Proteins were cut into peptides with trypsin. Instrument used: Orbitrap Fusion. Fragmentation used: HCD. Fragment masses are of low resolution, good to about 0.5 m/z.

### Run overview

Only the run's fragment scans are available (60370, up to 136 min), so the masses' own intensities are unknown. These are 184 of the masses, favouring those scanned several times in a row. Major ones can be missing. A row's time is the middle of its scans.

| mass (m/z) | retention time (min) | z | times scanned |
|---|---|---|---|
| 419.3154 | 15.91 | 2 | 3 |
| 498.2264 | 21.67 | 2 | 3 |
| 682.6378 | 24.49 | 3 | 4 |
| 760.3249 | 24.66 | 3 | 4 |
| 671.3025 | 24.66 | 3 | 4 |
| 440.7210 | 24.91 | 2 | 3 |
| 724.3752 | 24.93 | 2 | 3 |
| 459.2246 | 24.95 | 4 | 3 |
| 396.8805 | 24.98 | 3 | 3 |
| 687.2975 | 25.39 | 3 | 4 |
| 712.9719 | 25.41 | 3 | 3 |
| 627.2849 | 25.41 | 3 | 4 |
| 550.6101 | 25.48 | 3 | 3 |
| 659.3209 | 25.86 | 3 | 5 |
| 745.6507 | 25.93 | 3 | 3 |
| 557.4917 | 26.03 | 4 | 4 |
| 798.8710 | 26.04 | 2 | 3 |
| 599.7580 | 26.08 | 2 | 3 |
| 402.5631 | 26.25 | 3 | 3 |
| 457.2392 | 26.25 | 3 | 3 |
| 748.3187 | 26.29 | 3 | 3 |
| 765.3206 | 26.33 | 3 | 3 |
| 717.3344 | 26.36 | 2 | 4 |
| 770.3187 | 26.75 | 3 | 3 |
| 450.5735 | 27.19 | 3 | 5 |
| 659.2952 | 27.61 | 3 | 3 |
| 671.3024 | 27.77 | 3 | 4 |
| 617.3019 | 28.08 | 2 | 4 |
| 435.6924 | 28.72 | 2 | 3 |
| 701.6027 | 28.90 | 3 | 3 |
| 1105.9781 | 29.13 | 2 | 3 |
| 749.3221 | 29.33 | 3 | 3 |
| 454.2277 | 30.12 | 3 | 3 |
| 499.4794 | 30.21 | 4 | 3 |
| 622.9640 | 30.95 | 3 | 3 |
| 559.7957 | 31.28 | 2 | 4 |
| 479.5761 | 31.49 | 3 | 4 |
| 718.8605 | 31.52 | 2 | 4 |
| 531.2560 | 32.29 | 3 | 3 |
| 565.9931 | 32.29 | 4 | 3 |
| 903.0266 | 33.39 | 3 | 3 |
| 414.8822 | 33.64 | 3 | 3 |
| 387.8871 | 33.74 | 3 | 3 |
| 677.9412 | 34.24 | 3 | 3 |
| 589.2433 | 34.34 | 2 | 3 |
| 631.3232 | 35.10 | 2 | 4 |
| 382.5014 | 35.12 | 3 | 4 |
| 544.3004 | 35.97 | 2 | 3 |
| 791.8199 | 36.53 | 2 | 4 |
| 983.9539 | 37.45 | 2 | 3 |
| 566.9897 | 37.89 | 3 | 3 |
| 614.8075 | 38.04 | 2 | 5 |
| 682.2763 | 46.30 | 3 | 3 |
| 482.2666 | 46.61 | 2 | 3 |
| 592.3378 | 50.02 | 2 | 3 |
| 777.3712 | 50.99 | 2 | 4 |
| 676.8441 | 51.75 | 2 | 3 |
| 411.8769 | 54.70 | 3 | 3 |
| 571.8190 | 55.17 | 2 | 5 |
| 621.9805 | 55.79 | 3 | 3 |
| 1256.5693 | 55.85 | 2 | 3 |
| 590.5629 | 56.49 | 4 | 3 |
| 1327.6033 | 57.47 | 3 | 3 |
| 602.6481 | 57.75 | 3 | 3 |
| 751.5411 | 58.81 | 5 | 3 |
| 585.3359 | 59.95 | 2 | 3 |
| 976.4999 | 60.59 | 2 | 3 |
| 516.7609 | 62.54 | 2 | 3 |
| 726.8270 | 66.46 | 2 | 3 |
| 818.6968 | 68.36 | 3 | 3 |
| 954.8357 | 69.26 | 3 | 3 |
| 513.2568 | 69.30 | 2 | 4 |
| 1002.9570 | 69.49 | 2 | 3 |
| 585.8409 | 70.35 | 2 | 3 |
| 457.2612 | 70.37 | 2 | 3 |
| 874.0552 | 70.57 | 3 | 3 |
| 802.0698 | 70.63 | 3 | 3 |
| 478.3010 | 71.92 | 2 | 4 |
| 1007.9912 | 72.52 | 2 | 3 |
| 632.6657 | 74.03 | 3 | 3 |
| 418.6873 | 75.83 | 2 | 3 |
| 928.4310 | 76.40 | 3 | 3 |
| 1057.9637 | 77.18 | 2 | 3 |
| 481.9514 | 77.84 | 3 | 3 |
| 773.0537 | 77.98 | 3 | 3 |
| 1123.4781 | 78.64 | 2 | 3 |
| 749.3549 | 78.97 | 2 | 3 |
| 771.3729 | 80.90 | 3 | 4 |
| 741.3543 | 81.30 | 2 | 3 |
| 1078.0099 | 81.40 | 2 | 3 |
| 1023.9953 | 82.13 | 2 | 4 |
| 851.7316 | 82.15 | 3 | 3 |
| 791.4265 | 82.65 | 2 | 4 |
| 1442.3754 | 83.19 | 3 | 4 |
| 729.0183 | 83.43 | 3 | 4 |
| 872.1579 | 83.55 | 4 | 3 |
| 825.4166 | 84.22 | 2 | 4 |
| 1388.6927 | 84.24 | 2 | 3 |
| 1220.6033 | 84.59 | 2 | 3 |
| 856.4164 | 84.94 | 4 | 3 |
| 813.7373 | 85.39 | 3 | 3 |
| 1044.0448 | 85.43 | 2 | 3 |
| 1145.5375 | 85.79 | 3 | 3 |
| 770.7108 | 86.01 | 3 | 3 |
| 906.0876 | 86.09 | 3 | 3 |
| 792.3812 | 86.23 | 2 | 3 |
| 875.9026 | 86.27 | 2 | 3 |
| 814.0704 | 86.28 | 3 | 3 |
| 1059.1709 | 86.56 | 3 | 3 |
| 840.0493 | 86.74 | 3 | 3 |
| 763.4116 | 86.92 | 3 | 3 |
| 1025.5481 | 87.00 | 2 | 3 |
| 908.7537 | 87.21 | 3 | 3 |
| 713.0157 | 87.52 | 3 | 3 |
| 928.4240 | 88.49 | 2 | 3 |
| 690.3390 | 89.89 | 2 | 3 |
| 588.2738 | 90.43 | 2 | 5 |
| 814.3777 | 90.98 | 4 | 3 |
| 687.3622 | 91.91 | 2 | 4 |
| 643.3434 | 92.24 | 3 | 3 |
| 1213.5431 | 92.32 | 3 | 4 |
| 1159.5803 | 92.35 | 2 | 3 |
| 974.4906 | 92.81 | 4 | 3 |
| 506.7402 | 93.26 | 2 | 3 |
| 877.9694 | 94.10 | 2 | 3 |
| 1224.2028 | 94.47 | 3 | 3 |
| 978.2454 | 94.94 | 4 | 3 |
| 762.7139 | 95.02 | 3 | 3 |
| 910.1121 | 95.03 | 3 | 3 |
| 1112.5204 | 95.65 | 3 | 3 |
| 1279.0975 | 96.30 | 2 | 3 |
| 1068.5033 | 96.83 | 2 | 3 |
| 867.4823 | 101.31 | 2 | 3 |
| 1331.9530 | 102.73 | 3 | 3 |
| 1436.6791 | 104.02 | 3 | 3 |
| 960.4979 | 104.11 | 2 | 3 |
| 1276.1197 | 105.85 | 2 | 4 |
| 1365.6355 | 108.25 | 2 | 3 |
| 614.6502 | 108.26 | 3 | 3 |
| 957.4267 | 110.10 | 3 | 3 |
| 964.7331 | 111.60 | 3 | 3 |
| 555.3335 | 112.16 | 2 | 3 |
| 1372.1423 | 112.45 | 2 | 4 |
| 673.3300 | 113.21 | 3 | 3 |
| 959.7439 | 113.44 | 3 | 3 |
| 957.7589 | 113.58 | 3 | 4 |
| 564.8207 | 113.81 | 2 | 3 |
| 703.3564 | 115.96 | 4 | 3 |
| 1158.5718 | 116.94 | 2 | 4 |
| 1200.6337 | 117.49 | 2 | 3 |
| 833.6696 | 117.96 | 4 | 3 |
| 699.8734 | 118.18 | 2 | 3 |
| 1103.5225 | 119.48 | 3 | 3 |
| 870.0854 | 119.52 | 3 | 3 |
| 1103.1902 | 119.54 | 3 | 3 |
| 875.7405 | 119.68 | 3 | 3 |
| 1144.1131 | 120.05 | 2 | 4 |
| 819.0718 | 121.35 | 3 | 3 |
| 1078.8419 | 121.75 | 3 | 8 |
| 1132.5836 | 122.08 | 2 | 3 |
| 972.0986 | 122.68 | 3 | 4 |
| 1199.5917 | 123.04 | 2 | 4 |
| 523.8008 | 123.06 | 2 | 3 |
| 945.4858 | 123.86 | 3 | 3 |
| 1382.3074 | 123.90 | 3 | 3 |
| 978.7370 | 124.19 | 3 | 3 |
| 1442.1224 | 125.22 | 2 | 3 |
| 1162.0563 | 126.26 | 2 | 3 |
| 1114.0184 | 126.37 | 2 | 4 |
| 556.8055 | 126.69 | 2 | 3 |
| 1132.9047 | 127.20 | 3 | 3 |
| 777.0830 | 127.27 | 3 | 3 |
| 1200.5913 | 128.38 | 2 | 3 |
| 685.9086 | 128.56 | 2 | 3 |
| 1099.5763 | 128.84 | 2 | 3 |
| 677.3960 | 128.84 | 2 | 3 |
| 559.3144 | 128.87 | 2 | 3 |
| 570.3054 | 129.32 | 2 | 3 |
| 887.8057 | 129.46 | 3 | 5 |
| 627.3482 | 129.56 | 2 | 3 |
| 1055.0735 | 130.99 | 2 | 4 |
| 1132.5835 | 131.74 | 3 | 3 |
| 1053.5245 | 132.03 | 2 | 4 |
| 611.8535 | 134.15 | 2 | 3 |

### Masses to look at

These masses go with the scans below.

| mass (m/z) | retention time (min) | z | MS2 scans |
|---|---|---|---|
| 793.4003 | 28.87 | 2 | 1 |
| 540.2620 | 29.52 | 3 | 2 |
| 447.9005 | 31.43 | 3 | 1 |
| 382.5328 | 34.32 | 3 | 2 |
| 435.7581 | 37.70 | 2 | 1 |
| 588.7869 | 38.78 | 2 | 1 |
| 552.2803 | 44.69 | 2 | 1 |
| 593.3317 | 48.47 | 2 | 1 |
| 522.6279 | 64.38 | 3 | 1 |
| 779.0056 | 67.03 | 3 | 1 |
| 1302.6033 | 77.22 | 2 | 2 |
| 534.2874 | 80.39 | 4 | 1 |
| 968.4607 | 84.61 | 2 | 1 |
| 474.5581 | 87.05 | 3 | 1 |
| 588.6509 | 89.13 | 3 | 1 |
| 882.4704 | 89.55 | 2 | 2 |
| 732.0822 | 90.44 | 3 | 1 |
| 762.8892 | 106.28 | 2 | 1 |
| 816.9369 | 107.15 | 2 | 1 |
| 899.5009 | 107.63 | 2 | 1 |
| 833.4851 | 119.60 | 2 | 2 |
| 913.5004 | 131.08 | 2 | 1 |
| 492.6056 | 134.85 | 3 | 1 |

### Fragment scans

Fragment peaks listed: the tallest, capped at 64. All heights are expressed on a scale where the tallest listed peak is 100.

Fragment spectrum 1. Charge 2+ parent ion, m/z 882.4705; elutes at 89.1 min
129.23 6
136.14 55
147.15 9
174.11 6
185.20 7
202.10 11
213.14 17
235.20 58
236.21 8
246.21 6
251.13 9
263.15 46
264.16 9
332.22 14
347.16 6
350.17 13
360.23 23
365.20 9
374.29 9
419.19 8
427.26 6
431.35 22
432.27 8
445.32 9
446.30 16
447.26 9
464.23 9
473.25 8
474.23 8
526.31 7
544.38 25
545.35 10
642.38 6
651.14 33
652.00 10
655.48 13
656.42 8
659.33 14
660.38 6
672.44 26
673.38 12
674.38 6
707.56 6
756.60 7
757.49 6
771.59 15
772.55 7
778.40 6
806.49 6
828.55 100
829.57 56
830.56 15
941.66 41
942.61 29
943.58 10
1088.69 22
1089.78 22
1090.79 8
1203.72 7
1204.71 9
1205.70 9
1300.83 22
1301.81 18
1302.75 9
Plausible peptides:
* VYSNPDFIGVQLGGAVK (0.99)
Marked peaks: 147.15 = y1; 246.21 = y2; 374.29 = y4; 431.35 = y5; 544.38 = y6; 672.44 = y7; 771.59 = y8; 828.55 = y9; 941.66 = y10; 1088.69 = y11; 1203.72 = y12; 1300.83 = y13; 651.14 = y13++; 263.15 = b2; 350.17 = b3; 464.23 = b4; 129.23 = y1-H2O; 526.31 = y6-H2O; 655.48 = y7-NH3; 332.22 = b3-H2O; 446.30 = b4-H2O; 659.33 = b6-NH3; 806.49 = b7-NH3; 235.20 = a2; 136.14 = Y immonium; 432.27 = y5 13C; 545.35 = y6 13C; 660.38 = b6-NH3 13C; 673.38 = y7 13C; 772.55 = y8 13C; 829.57 = y9 13C; 942.61 = y10 13C; 1301.81 = y13 13C

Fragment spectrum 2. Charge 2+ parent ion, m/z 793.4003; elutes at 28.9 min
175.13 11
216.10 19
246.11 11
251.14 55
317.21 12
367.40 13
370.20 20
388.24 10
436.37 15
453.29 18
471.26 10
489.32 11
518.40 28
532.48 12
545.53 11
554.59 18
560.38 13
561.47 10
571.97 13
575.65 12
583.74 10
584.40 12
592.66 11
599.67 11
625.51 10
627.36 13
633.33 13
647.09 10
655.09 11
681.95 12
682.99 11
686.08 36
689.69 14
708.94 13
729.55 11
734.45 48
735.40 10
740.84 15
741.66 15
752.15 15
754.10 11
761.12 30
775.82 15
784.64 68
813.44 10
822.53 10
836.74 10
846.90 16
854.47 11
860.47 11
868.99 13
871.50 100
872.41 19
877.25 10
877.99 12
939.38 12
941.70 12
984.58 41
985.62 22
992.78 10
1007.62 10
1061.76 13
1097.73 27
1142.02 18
Plausible peptides:
* SQTATLLHTDSQQR (0.99)
Marked peaks: 175.13 = y1; 518.40 = y4; 633.33 = y5; 734.45 = y6; 871.50 = y7; 436.37 = y7++; 984.58 = y8; 1097.73 = y9; 686.08 = y12++; 216.10 = b2; 317.21 = b3; 388.24 = b4; 489.32 = b5; 854.47 = y7-NH3; 370.20 = b4-H2O; 471.26 = b5-H2O; 584.40 = b6-H2O; 784.64 = p-H2O++; 735.40 = y6 13C; 872.41 = y7 13C; 985.62 = y8 13C

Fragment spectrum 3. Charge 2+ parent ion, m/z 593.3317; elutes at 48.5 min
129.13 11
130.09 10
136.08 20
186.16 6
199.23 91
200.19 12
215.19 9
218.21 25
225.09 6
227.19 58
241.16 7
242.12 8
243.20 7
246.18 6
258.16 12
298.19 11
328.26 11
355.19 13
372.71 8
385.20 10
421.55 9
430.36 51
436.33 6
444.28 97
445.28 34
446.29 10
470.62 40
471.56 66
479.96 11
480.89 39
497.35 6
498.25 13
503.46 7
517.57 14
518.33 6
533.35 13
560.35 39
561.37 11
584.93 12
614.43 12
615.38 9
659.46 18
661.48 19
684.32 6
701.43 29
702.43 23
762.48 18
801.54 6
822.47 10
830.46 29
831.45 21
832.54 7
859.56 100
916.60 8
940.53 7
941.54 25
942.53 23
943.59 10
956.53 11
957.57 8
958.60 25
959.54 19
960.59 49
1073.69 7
Plausible peptides:
* LLQESGIPEAK isolated at M+1 (0.90)
Marked peaks: 218.21 = y2; 444.28 = y4; 614.43 = y6; 701.43 = y7; 830.46 = y8; 958.60 = y9; 479.96 = y9++; 227.19 = b2; 355.19 = b3; 129.13 = y1-H2O; 684.32 = y7-NH3; 940.53 = y9-H2O; 941.54 = y9-NH3; 199.23 = a2; 445.28 = y4 13C; 959.54 = y9 13C

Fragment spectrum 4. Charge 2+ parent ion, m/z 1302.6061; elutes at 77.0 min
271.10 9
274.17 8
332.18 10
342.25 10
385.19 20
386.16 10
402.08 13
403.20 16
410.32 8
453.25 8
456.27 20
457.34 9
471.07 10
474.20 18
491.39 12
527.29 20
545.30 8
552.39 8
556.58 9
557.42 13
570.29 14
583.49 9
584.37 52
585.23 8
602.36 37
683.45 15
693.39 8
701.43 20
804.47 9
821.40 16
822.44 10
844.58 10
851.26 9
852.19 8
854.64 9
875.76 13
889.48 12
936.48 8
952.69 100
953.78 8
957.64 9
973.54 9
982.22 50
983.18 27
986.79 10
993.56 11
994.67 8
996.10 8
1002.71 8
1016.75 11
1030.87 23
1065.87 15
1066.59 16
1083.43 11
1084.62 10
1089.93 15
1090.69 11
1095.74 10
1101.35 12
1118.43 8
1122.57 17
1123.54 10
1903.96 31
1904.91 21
Plausible peptides:
* SIMAAAGVPVVEGYHGEDQSDQCLK (0.90)
Marked peaks: 491.39 = y4; 693.39 = y6; 821.40 = y7; 936.48 = y8; 1122.57 = y10; 854.64 = y15++; 1903.96 = y17; 952.69 = y17++; 332.18 = b3; 403.20 = b4; 474.20 = b5; 545.30 = b6; 602.36 = b7; 701.43 = b8; 804.47 = y7-NH3; 385.19 = b4-H2O; 456.27 = b5-H2O; 527.29 = b6-H2O; 584.37 = b7-H2O; 683.45 = b8-H2O; 585.23 = b7-H2O 13C; 822.44 = y7 13C; 1123.54 = y10 13C; 1904.91 = y17 13C

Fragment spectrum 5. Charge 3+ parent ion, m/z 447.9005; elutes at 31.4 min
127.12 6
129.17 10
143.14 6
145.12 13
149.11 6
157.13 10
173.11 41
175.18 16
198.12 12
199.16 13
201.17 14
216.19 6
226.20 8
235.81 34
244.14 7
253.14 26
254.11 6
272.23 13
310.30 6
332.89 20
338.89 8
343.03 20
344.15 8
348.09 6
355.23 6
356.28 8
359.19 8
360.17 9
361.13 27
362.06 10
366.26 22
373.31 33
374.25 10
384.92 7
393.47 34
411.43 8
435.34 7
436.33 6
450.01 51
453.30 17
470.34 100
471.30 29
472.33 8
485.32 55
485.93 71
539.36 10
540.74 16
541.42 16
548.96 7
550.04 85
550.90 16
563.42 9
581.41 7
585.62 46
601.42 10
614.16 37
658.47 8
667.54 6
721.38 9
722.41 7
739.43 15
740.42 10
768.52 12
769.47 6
Plausible peptides:
* N(+0.98)GAEAITQQRPR (0.95)
Marked peaks: 175.18 = y1; 272.23 = y2; 343.03 = y5++; 393.47 = y6++; 450.01 = y7++; 485.32 = y8++; 550.04 = y9++; 585.62 = y10++; 614.16 = y11++; 173.11 = b2; 244.14 = b3; 373.31 = b4; 658.47 = b7; 157.13 = y1-H2O; 226.20 = b3-H2O; 355.23 = b4-H2O; 145.12 = a2; 216.19 = a3; 539.36 = y4-NH3 or b6-H2O; 374.25 = b4 13C

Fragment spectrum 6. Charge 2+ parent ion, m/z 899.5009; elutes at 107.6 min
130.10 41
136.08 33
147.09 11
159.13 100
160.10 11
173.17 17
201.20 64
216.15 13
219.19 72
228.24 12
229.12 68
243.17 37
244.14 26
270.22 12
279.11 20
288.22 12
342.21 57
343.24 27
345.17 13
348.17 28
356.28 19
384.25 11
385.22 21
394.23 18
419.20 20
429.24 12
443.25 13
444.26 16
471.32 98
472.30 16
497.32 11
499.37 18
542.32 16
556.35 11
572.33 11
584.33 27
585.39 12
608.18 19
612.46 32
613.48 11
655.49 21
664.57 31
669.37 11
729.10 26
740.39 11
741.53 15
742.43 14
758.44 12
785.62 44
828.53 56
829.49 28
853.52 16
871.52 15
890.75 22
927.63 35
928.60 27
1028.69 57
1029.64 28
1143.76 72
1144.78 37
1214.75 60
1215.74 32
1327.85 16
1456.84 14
Plausible peptides:
* DILELADTVSELRPVK (0.99)
Marked peaks: 147.09 = y1; 343.24 = y3; 499.37 = y4; 612.46 = y5; 741.53 = y6; 828.53 = y7; 927.63 = y8; 1028.69 = y9; 1143.76 = y10; 572.33 = y10++; 1214.75 = y11; 1327.85 = y12; 664.57 = y12++; 1456.84 = y13; 729.10 = y13++; 785.62 = y14++; 229.12 = b2; 342.21 = b3; 471.32 = b4; 584.33 = b5; 655.49 = b6; 871.52 = b8; 130.10 = y1-NH3; 228.24 = y2-H2O; 853.52 = b8-H2O; 201.20 = a2; 443.25 = a4; 556.35 = a5; 890.75 = p-H2O++; 472.30 = b4 13C; 585.39 = b5 13C; 613.48 = y5 13C; 829.49 = y7 13C; 1029.64 = y9 13C; 1144.78 = y10 13C; 1215.74 = y11 13C

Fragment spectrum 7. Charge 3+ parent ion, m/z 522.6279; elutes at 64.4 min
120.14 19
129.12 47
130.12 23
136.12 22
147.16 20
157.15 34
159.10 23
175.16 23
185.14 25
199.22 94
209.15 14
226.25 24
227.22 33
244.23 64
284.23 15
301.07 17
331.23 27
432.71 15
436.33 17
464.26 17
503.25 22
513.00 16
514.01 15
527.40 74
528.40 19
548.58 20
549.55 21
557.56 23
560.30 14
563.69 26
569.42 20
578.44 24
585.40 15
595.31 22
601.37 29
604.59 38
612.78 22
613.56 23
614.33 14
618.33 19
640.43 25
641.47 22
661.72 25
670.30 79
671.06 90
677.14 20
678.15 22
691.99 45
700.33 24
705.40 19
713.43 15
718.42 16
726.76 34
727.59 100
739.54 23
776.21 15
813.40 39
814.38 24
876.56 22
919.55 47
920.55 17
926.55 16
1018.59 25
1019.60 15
Plausible peptides:
* LLDQGYHVIPVSPK (0.99)
Marked peaks: 147.16 = y1; 244.23 = y2; 331.23 = y3; 527.40 = y5; 640.43 = y6; 739.54 = y7; 876.56 = y8; 670.30 = y12++; 726.76 = y13++; 227.22 = b2; 926.55 = b8; 618.33 = b11++; 129.12 = y1-H2O; 226.25 = y2-H2O; 199.22 = a2; 136.12 = Y immonium; 528.40 = y5 13C

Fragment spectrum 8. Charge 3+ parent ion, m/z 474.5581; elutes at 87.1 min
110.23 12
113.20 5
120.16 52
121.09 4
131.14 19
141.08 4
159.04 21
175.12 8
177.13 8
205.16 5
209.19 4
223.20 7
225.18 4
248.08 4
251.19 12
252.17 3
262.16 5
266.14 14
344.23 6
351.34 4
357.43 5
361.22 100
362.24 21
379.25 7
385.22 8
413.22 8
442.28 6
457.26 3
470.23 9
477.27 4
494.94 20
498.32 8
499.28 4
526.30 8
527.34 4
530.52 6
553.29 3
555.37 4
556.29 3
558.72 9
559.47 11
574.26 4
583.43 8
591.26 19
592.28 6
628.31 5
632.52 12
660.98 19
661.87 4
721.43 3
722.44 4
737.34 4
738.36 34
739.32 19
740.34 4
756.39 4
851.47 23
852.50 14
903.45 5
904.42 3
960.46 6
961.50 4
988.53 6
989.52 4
Plausible peptides:
* TGFGAHLFN(+0.98)DWR (0.90)
Marked peaks: 175.12 = y1; 361.22 = y2; 591.26 = y4; 738.36 = y5; 851.47 = y6; 988.53 = y7; 494.94 = y7++; 558.72 = y9++; 632.52 = y10++; 660.98 = y11++; 574.26 = y4-NH3; 141.08 = b2-H2O; 553.29 = b6-H2O; 131.14 = a2; 110.23 = H immonium; 120.16 = F immonium; 362.24 = y2 13C; 592.28 = y4 13C; 739.32 = y5 13C; 852.50 = y6 13C; 989.52 = y7 13C

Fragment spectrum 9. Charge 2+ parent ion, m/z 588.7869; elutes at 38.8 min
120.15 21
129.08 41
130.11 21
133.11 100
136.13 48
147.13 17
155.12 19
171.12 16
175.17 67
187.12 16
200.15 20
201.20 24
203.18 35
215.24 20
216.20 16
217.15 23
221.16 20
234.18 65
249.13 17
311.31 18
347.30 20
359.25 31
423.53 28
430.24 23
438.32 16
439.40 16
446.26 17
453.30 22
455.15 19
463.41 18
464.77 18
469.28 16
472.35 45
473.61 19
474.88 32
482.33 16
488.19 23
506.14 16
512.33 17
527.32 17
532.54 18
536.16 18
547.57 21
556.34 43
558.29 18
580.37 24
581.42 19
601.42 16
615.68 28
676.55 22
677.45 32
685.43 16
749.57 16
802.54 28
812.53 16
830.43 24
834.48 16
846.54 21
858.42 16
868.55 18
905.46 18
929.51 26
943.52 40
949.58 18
Plausible peptides:
* VMQAQGSQLTN (0.99)
Marked peaks: 133.11 = y1; 234.18 = y2; 347.30 = y3; 359.25 = b3; 430.24 = b4; 558.29 = b5; 830.43 = b8; 943.52 = b9; 217.15 = y2-NH3; 929.51 = y9-NH3; 203.18 = a2

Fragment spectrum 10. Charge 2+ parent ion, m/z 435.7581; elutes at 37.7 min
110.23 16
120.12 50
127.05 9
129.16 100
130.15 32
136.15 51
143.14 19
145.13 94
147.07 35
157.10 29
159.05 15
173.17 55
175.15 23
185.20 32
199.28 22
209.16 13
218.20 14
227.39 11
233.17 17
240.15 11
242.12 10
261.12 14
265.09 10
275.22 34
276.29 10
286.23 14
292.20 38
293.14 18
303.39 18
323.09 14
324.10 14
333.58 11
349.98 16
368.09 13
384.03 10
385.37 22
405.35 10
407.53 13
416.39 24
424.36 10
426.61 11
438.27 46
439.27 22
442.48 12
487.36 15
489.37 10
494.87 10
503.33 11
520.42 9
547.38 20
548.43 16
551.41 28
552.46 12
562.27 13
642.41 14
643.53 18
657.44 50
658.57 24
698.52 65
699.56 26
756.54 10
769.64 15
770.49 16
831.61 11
Plausible peptides:
* TAFIYKK (0.99)
Marked peaks: 147.07 = y1; 275.22 = y2; 438.27 = y3; 551.41 = y4; 698.52 = y5; 349.98 = y5++; 769.64 = y6; 385.37 = y6++; 173.17 = b2; 129.16 = y1-H2O; 145.13 = a2; 292.20 = a3; 120.12 = F immonium; 136.15 = Y immonium; 552.46 = y4 13C; 699.56 = y5 13C

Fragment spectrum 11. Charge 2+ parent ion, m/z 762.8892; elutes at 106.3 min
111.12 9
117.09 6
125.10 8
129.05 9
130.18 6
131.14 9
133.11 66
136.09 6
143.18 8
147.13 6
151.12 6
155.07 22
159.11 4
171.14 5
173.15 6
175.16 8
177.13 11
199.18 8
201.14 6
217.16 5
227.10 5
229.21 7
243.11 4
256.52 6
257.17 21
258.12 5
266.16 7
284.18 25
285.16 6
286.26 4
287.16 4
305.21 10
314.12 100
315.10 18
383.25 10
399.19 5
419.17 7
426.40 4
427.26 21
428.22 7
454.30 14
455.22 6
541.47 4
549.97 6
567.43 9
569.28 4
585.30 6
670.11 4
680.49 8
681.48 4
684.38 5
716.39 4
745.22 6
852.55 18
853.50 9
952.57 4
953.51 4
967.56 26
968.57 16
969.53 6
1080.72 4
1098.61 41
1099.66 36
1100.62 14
Plausible peptides:
* (+27.99)-DIGIMDGDLLAVHK (0.80)
* other (0.20)
Marked peaks: 147.13 = y1; 284.18 = y2; 383.25 = y3; 454.30 = y4; 567.43 = y5; 680.49 = y6; 852.55 = y8; 967.56 = y9; 1098.61 = y10; 549.97 = y10++; 257.17 = b2; 314.12 = b3; 427.26 = b4; 129.05 = y1-H2O; 266.16 = y2-H2O; 229.21 = a2; 399.19 = a4; 428.22 = b4 13C; 681.48 = y6 13C; 853.50 = y8 13C; 968.57 = y9 13C

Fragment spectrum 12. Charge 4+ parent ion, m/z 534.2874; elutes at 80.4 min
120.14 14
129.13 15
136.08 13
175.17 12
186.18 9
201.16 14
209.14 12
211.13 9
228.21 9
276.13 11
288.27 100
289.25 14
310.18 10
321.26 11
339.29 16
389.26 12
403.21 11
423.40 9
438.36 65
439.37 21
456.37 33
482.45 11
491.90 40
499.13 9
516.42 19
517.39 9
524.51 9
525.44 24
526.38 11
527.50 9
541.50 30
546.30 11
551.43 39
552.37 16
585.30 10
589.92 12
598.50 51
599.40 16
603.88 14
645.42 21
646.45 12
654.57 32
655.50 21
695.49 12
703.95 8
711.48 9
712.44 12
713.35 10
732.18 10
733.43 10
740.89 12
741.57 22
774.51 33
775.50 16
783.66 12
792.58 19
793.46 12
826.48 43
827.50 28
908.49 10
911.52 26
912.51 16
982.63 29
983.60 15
Plausible peptides:
* KPLVLCGDLNVAHEEIDLR (0.90)
Marked peaks: 175.17 = y1; 288.27 = y2; 403.21 = y3; 516.42 = y4; 645.42 = y5; 774.51 = y6; 911.52 = y7; 456.37 = y7++; 982.63 = y8; 491.90 = y8++; 541.50 = y9++; 598.50 = y10++; 712.44 = y12++; 740.89 = y13++; 792.58 = y14++; 339.29 = b3; 438.36 = b4; 551.43 = b5; 711.48 = b7; 826.48 = b8; 209.14 = b2-NH3; 321.26 = b3-H2O; 654.57 = b6 or y11++; 439.37 = b4 13C; 552.37 = b5 13C; 775.50 = y6 13C; 827.50 = b8 13C; 912.51 = y7 13C; 983.60 = y8 13C

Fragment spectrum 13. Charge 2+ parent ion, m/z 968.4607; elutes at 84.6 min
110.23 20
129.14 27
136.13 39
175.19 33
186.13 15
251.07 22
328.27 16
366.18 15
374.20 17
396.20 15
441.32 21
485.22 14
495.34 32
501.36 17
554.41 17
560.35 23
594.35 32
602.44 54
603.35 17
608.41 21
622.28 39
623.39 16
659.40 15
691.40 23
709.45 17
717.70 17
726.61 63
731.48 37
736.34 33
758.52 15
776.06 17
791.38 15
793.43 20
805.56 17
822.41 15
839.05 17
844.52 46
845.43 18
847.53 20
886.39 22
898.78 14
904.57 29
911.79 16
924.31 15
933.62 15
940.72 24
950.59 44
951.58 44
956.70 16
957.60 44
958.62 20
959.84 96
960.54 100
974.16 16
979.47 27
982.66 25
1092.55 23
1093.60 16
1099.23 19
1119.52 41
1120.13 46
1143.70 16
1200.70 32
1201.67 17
Plausible peptides:
* (-17.03)-QMNQHNGWLLEGQIER (0.99)
Marked peaks: 175.19 = y1; 602.44 = y5; 731.48 = y6; 844.52 = y7; 957.60 = y8; 1143.70 = y9; 1200.70 = y10; 726.61 = y12++; 847.53 = y14++; 485.22 = b4; 622.28 = b5; 736.34 = b6; 793.43 = b7; 979.47 = b8; 1092.55 = b9; 959.84 = p-H2O++; 110.23 = H immonium; 603.35 = y5 13C; 623.39 = b5 13C; 845.43 = y7 13C; 958.62 = y8 13C; 1093.60 = b9 13C; 1201.67 = y10 13C

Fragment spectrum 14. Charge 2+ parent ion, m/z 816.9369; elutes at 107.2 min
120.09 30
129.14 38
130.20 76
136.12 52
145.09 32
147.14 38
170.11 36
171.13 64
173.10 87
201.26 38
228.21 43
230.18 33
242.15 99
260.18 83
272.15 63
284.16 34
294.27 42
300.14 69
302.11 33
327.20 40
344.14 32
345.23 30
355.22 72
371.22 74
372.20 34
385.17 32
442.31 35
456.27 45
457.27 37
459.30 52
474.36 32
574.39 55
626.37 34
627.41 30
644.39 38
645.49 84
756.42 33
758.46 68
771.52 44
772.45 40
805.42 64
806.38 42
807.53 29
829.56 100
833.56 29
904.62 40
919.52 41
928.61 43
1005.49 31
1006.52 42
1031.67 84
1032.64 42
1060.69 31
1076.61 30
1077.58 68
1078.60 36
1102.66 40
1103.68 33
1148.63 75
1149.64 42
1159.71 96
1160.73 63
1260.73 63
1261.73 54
Plausible peptides:
* TASITGACVALADALQK (0.90)
Marked peaks: 147.14 = y1; 459.30 = y4; 574.39 = y5; 645.49 = y6; 758.46 = y7; 829.56 = y8; 928.61 = y9; 1031.67 = y10; 1102.66 = y11; 1159.71 = y12; 1260.73 = y13; 173.10 = b2; 260.18 = b3; 474.36 = b5; 129.14 = y1-H2O; 242.15 = b3-H2O; 355.22 = b4-H2O; 456.27 = b5-H2O; 145.09 = a2; 1032.64 = y10 13C; 1103.68 = y11 13C; 1160.73 = y12 13C; 1261.73 = y13 13C

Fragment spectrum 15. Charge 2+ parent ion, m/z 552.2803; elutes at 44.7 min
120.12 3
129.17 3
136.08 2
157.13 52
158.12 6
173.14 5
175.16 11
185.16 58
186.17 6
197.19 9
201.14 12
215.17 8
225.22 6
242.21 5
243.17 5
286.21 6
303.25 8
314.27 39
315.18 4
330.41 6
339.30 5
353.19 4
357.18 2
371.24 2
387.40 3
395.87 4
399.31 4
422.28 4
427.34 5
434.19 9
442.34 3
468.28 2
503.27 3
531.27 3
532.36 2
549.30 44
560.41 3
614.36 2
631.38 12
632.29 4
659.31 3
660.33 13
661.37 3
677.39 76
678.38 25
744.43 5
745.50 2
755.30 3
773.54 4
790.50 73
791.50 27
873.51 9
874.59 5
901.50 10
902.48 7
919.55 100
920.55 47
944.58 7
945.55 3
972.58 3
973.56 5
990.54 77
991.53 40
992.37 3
Plausible peptides:
* IAELQS(+27.99)MQR (0.90)
Marked peaks: 175.16 = y1; 303.25 = y2; 434.19 = y3; 549.30 = y4; 677.39 = y5; 339.30 = y5++; 790.50 = y6; 395.87 = y6++; 919.55 = y7; 990.54 = y8; 185.16 = b2; 314.27 = b3; 427.34 = b4; 531.27 = y4-H2O; 659.31 = y5-H2O; 660.33 = y5-NH3; 972.58 = y8-H2O; 973.56 = y8-NH3; 399.31 = a4; 157.13 = a2 or y1-H2O; 901.50 = y7-H2O or a8; 661.37 = y5-NH3 13C; 678.38 = y5 13C; 791.50 = y6 13C; 920.55 = y7 13C; 991.53 = y8 13C

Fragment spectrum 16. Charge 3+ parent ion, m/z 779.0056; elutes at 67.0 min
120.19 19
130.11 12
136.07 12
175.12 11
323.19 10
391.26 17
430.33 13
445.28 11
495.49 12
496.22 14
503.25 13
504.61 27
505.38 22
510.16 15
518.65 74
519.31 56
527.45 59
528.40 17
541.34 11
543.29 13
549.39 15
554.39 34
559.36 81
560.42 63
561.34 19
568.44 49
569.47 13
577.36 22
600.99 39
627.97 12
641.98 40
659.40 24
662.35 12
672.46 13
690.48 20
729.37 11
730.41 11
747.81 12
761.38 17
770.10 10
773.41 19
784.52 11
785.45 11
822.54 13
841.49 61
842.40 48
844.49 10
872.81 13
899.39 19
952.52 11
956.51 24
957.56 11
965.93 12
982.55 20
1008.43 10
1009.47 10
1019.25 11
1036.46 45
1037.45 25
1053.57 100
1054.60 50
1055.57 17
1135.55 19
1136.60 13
Plausible peptides: no peptide assigned

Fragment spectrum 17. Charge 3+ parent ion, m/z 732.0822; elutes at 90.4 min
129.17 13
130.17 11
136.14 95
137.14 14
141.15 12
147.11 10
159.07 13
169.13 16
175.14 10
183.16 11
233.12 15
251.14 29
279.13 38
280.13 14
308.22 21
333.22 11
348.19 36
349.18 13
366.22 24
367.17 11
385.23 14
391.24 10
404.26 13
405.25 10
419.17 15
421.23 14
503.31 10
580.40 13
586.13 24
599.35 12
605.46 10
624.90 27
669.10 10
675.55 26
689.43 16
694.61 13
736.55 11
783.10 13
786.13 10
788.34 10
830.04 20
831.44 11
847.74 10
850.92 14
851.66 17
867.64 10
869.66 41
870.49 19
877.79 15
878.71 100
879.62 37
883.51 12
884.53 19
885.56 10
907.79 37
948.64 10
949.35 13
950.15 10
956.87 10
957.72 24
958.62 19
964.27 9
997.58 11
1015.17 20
Plausible peptides:
* IGPILDNSTLQSEVKPILEK (0.70)
* other (0.30)
Marked peaks: 147.11 = y1; 599.35 = y5; 586.13 = y10++; 736.55 = y13++; 850.92 = y15++; 907.79 = y16++; 964.27 = y17++; 694.61 = y19+++

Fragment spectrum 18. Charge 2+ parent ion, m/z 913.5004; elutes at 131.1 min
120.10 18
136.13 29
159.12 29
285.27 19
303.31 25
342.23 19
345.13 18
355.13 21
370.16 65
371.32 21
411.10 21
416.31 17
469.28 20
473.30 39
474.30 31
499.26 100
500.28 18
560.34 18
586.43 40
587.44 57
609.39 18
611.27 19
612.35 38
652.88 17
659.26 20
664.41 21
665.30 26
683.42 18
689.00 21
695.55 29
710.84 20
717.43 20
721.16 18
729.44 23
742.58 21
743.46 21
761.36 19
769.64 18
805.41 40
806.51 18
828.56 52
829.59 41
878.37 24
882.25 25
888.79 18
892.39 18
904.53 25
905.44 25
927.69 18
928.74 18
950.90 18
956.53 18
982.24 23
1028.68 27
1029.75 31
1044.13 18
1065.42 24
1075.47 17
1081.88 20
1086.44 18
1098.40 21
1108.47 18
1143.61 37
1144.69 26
Against scan 6, the neutral mass is about 28.00 Da heavier. The peaks in common include that scan's y7, y8, y9, y10 and y12++. Shifted by that mass: that scan's b3 to 370.16, b6 to 683.42.
Plausible peptides:
* (+27.99)-DILELADTVSELRPVK (0.70)
* other (0.30)
Marked peaks: 828.56 = y7; 927.69 = y8; 1028.68 = y9; 1143.61 = y10; 664.41 = y12++; 370.16 = b3; 683.42 = b6; 665.30 = b6-H2O; 342.23 = a3; 499.26 = b4 or y4; 612.35 = b5 or y5; 904.53 = p-H2O++; 371.32 = b3 13C; 1144.69 = y10 13C

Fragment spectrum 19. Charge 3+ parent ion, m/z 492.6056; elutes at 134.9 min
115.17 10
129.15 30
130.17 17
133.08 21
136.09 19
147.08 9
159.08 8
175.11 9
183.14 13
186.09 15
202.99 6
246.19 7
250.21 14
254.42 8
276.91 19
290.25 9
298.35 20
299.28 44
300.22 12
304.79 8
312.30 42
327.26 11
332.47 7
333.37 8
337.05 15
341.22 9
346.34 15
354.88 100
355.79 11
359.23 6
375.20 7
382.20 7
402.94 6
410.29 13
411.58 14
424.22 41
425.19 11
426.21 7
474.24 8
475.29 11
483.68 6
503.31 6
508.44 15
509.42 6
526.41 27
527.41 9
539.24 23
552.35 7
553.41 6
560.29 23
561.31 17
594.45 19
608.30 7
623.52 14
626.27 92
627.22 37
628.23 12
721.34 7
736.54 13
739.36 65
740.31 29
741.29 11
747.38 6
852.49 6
Plausible peptides: none found

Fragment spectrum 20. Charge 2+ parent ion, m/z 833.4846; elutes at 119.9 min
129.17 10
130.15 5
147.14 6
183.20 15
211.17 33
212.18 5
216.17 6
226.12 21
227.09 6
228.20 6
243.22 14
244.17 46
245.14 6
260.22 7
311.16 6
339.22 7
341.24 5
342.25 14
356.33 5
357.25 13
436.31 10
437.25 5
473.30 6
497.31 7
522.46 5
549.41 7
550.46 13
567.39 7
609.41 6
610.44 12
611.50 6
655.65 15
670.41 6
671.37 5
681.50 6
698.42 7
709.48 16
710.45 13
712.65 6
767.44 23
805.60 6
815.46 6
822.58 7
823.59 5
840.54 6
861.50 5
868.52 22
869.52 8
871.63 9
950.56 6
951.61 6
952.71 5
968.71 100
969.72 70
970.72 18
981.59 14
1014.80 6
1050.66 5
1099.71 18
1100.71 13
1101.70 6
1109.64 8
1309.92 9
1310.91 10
Plausible peptides:
* ENLPLMPGLTQLVLK (0.99)
Marked peaks: 147.14 = y1; 260.22 = y2; 871.63 = y8; 968.71 = y9; 1099.71 = y10; 1309.92 = y12; 655.65 = y12++; 244.17 = b2; 357.25 = b3; 567.39 = b5; 698.42 = b6; 129.17 = y1-H2O; 243.22 = y2-NH3; 341.24 = y3-H2O; 342.25 = y3-NH3; 951.61 = y9-NH3; 226.12 = b2-H2O; 339.22 = b3-H2O; 436.31 = b4-H2O; 549.41 = b5-H2O; 681.50 = b6-NH3; 216.17 = a2; 670.41 = a6; 767.44 = a7; 550.46 = y10++ or b5-NH3; 969.72 = y9 13C; 1100.71 = y10 13C

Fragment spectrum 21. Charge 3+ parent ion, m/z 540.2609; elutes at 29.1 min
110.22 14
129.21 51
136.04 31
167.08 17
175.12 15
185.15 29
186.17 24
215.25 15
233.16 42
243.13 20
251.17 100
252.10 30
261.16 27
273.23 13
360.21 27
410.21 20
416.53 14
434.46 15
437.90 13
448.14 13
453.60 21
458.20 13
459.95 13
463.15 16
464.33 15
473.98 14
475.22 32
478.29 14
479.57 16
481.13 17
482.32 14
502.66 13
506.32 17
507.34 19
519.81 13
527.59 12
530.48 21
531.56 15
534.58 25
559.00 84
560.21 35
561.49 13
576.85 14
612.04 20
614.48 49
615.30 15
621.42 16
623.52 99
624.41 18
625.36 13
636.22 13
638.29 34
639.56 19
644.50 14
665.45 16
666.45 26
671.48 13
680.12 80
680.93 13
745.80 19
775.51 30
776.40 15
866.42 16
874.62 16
Plausible peptides:
* EMIEGGKVHYN(+0.98)GQR (0.95)
Marked peaks: 175.12 = y1; 360.21 = y3; 475.22 = y4; 638.29 = y5; 775.51 = y6; 437.90 = y7++; 530.48 = y9++; 559.00 = y10++; 623.52 = y11++; 680.12 = y12++; 261.16 = b2; 458.20 = y4-NH3; 243.13 = b2-H2O; 233.16 = a2; 534.58 = p-H2O+++; 110.22 = H immonium; 136.04 = Y immonium; 776.40 = y6 13C

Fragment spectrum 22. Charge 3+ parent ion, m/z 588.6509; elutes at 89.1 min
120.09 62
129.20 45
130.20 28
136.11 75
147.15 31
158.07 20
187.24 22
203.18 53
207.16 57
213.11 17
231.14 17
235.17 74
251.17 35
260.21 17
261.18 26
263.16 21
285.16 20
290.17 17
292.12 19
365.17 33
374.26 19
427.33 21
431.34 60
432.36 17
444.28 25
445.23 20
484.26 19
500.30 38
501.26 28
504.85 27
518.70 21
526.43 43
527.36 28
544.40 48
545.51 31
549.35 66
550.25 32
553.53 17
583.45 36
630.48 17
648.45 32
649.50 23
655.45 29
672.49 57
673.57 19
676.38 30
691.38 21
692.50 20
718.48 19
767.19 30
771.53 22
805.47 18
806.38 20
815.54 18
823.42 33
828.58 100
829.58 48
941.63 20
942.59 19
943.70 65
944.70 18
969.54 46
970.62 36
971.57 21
Same neutral mass as scan 1, in a different charge state and at about the same time. The peaks in common include scan 1's y1, y4, y5, y6, y7, y8, y9 and y10.
Plausible peptides:
* VYSNPDFIGVQLGGAVK (0.99)
Marked peaks: 147.15 = y1; 374.26 = y4; 431.34 = y5; 544.40 = y6; 672.49 = y7; 771.53 = y8; 828.58 = y9; 941.63 = y10; 263.16 = b2; 676.38 = b6; 823.42 = b7; 129.20 = y1-H2O; 526.43 = y6-H2O; 655.45 = y7-NH3; 805.47 = b7-H2O; 806.38 = b7-NH3; 235.17 = a2; 120.09 = F immonium; 136.11 = Y immonium; 432.36 = y5 13C; 673.57 = y7 13C; 829.58 = y9 13C

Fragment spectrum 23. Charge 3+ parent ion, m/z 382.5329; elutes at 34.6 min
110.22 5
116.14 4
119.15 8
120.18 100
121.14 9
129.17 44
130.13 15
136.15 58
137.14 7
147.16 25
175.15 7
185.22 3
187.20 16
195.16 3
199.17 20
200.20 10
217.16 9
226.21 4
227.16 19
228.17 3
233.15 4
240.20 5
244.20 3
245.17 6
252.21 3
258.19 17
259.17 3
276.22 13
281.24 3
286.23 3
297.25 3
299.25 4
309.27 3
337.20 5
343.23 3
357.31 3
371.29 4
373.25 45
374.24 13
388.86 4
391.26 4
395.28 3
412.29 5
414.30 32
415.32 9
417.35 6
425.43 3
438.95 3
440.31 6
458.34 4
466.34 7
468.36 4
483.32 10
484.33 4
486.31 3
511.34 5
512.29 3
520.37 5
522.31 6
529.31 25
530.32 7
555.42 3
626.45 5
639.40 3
Plausible peptides:
* AKVDDPFPEK (0.99)
Marked peaks: 147.16 = y1; 276.22 = y2; 373.25 = y3; 187.20 = y3++; 520.37 = y4; 299.25 = b3; 414.30 = b4; 529.31 = b5; 626.45 = b6; 129.17 = y1-H2O; 258.19 = y2-H2O; 281.24 = b3-H2O; 120.18 = F immonium; 374.24 = y3 13C; 415.32 = b4 13C; 530.32 = b5 13C

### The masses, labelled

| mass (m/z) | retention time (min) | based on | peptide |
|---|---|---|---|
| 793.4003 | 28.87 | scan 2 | SQTATLLHTDSQQR |
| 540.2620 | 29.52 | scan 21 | EMIEGGKVHYN(+0.98)GQR |
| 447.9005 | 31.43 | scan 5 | N(+0.98)GAEAITQQRPR |
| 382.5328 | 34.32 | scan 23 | AKVDDPFPEK |
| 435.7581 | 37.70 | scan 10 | TAFIYKK |
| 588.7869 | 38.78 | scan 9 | VMQAQGSQLTN |
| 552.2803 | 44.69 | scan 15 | IAELQS(+27.99)MQR |
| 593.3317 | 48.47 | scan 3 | LLQESGIPEAK isolated at M+1 |
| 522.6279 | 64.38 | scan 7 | LLDQGYHVIPVSPK |
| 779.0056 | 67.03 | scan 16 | unlabelled |
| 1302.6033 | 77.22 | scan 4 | SIMAAAGVPVVEGYHGEDQSDQCLK |
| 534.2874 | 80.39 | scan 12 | KPLVLCGDLNVAHEEIDLR |
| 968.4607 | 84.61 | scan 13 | (-17.03)-QMNQHNGWLLEGQIER |
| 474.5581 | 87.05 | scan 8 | TGFGAHLFN(+0.98)DWR |
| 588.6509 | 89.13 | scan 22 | VYSNPDFIGVQLGGAVK |
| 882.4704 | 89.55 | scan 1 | VYSNPDFIGVQLGGAVK |
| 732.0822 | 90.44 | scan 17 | IGPILDNSTLQSEVKPILEK (uncertain) |
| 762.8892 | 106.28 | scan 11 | (+27.99)-DIGIMDGDLLAVHK (uncertain) |
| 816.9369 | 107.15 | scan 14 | TASITGACVALADALQK |
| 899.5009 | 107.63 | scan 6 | DILELADTVSELRPVK |
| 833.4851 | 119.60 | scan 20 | ENLPLMPGLTQLVLK |
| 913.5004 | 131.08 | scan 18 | (+27.99)-DILELADTVSELRPVK (uncertain) |
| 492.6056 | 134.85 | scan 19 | unlabelled |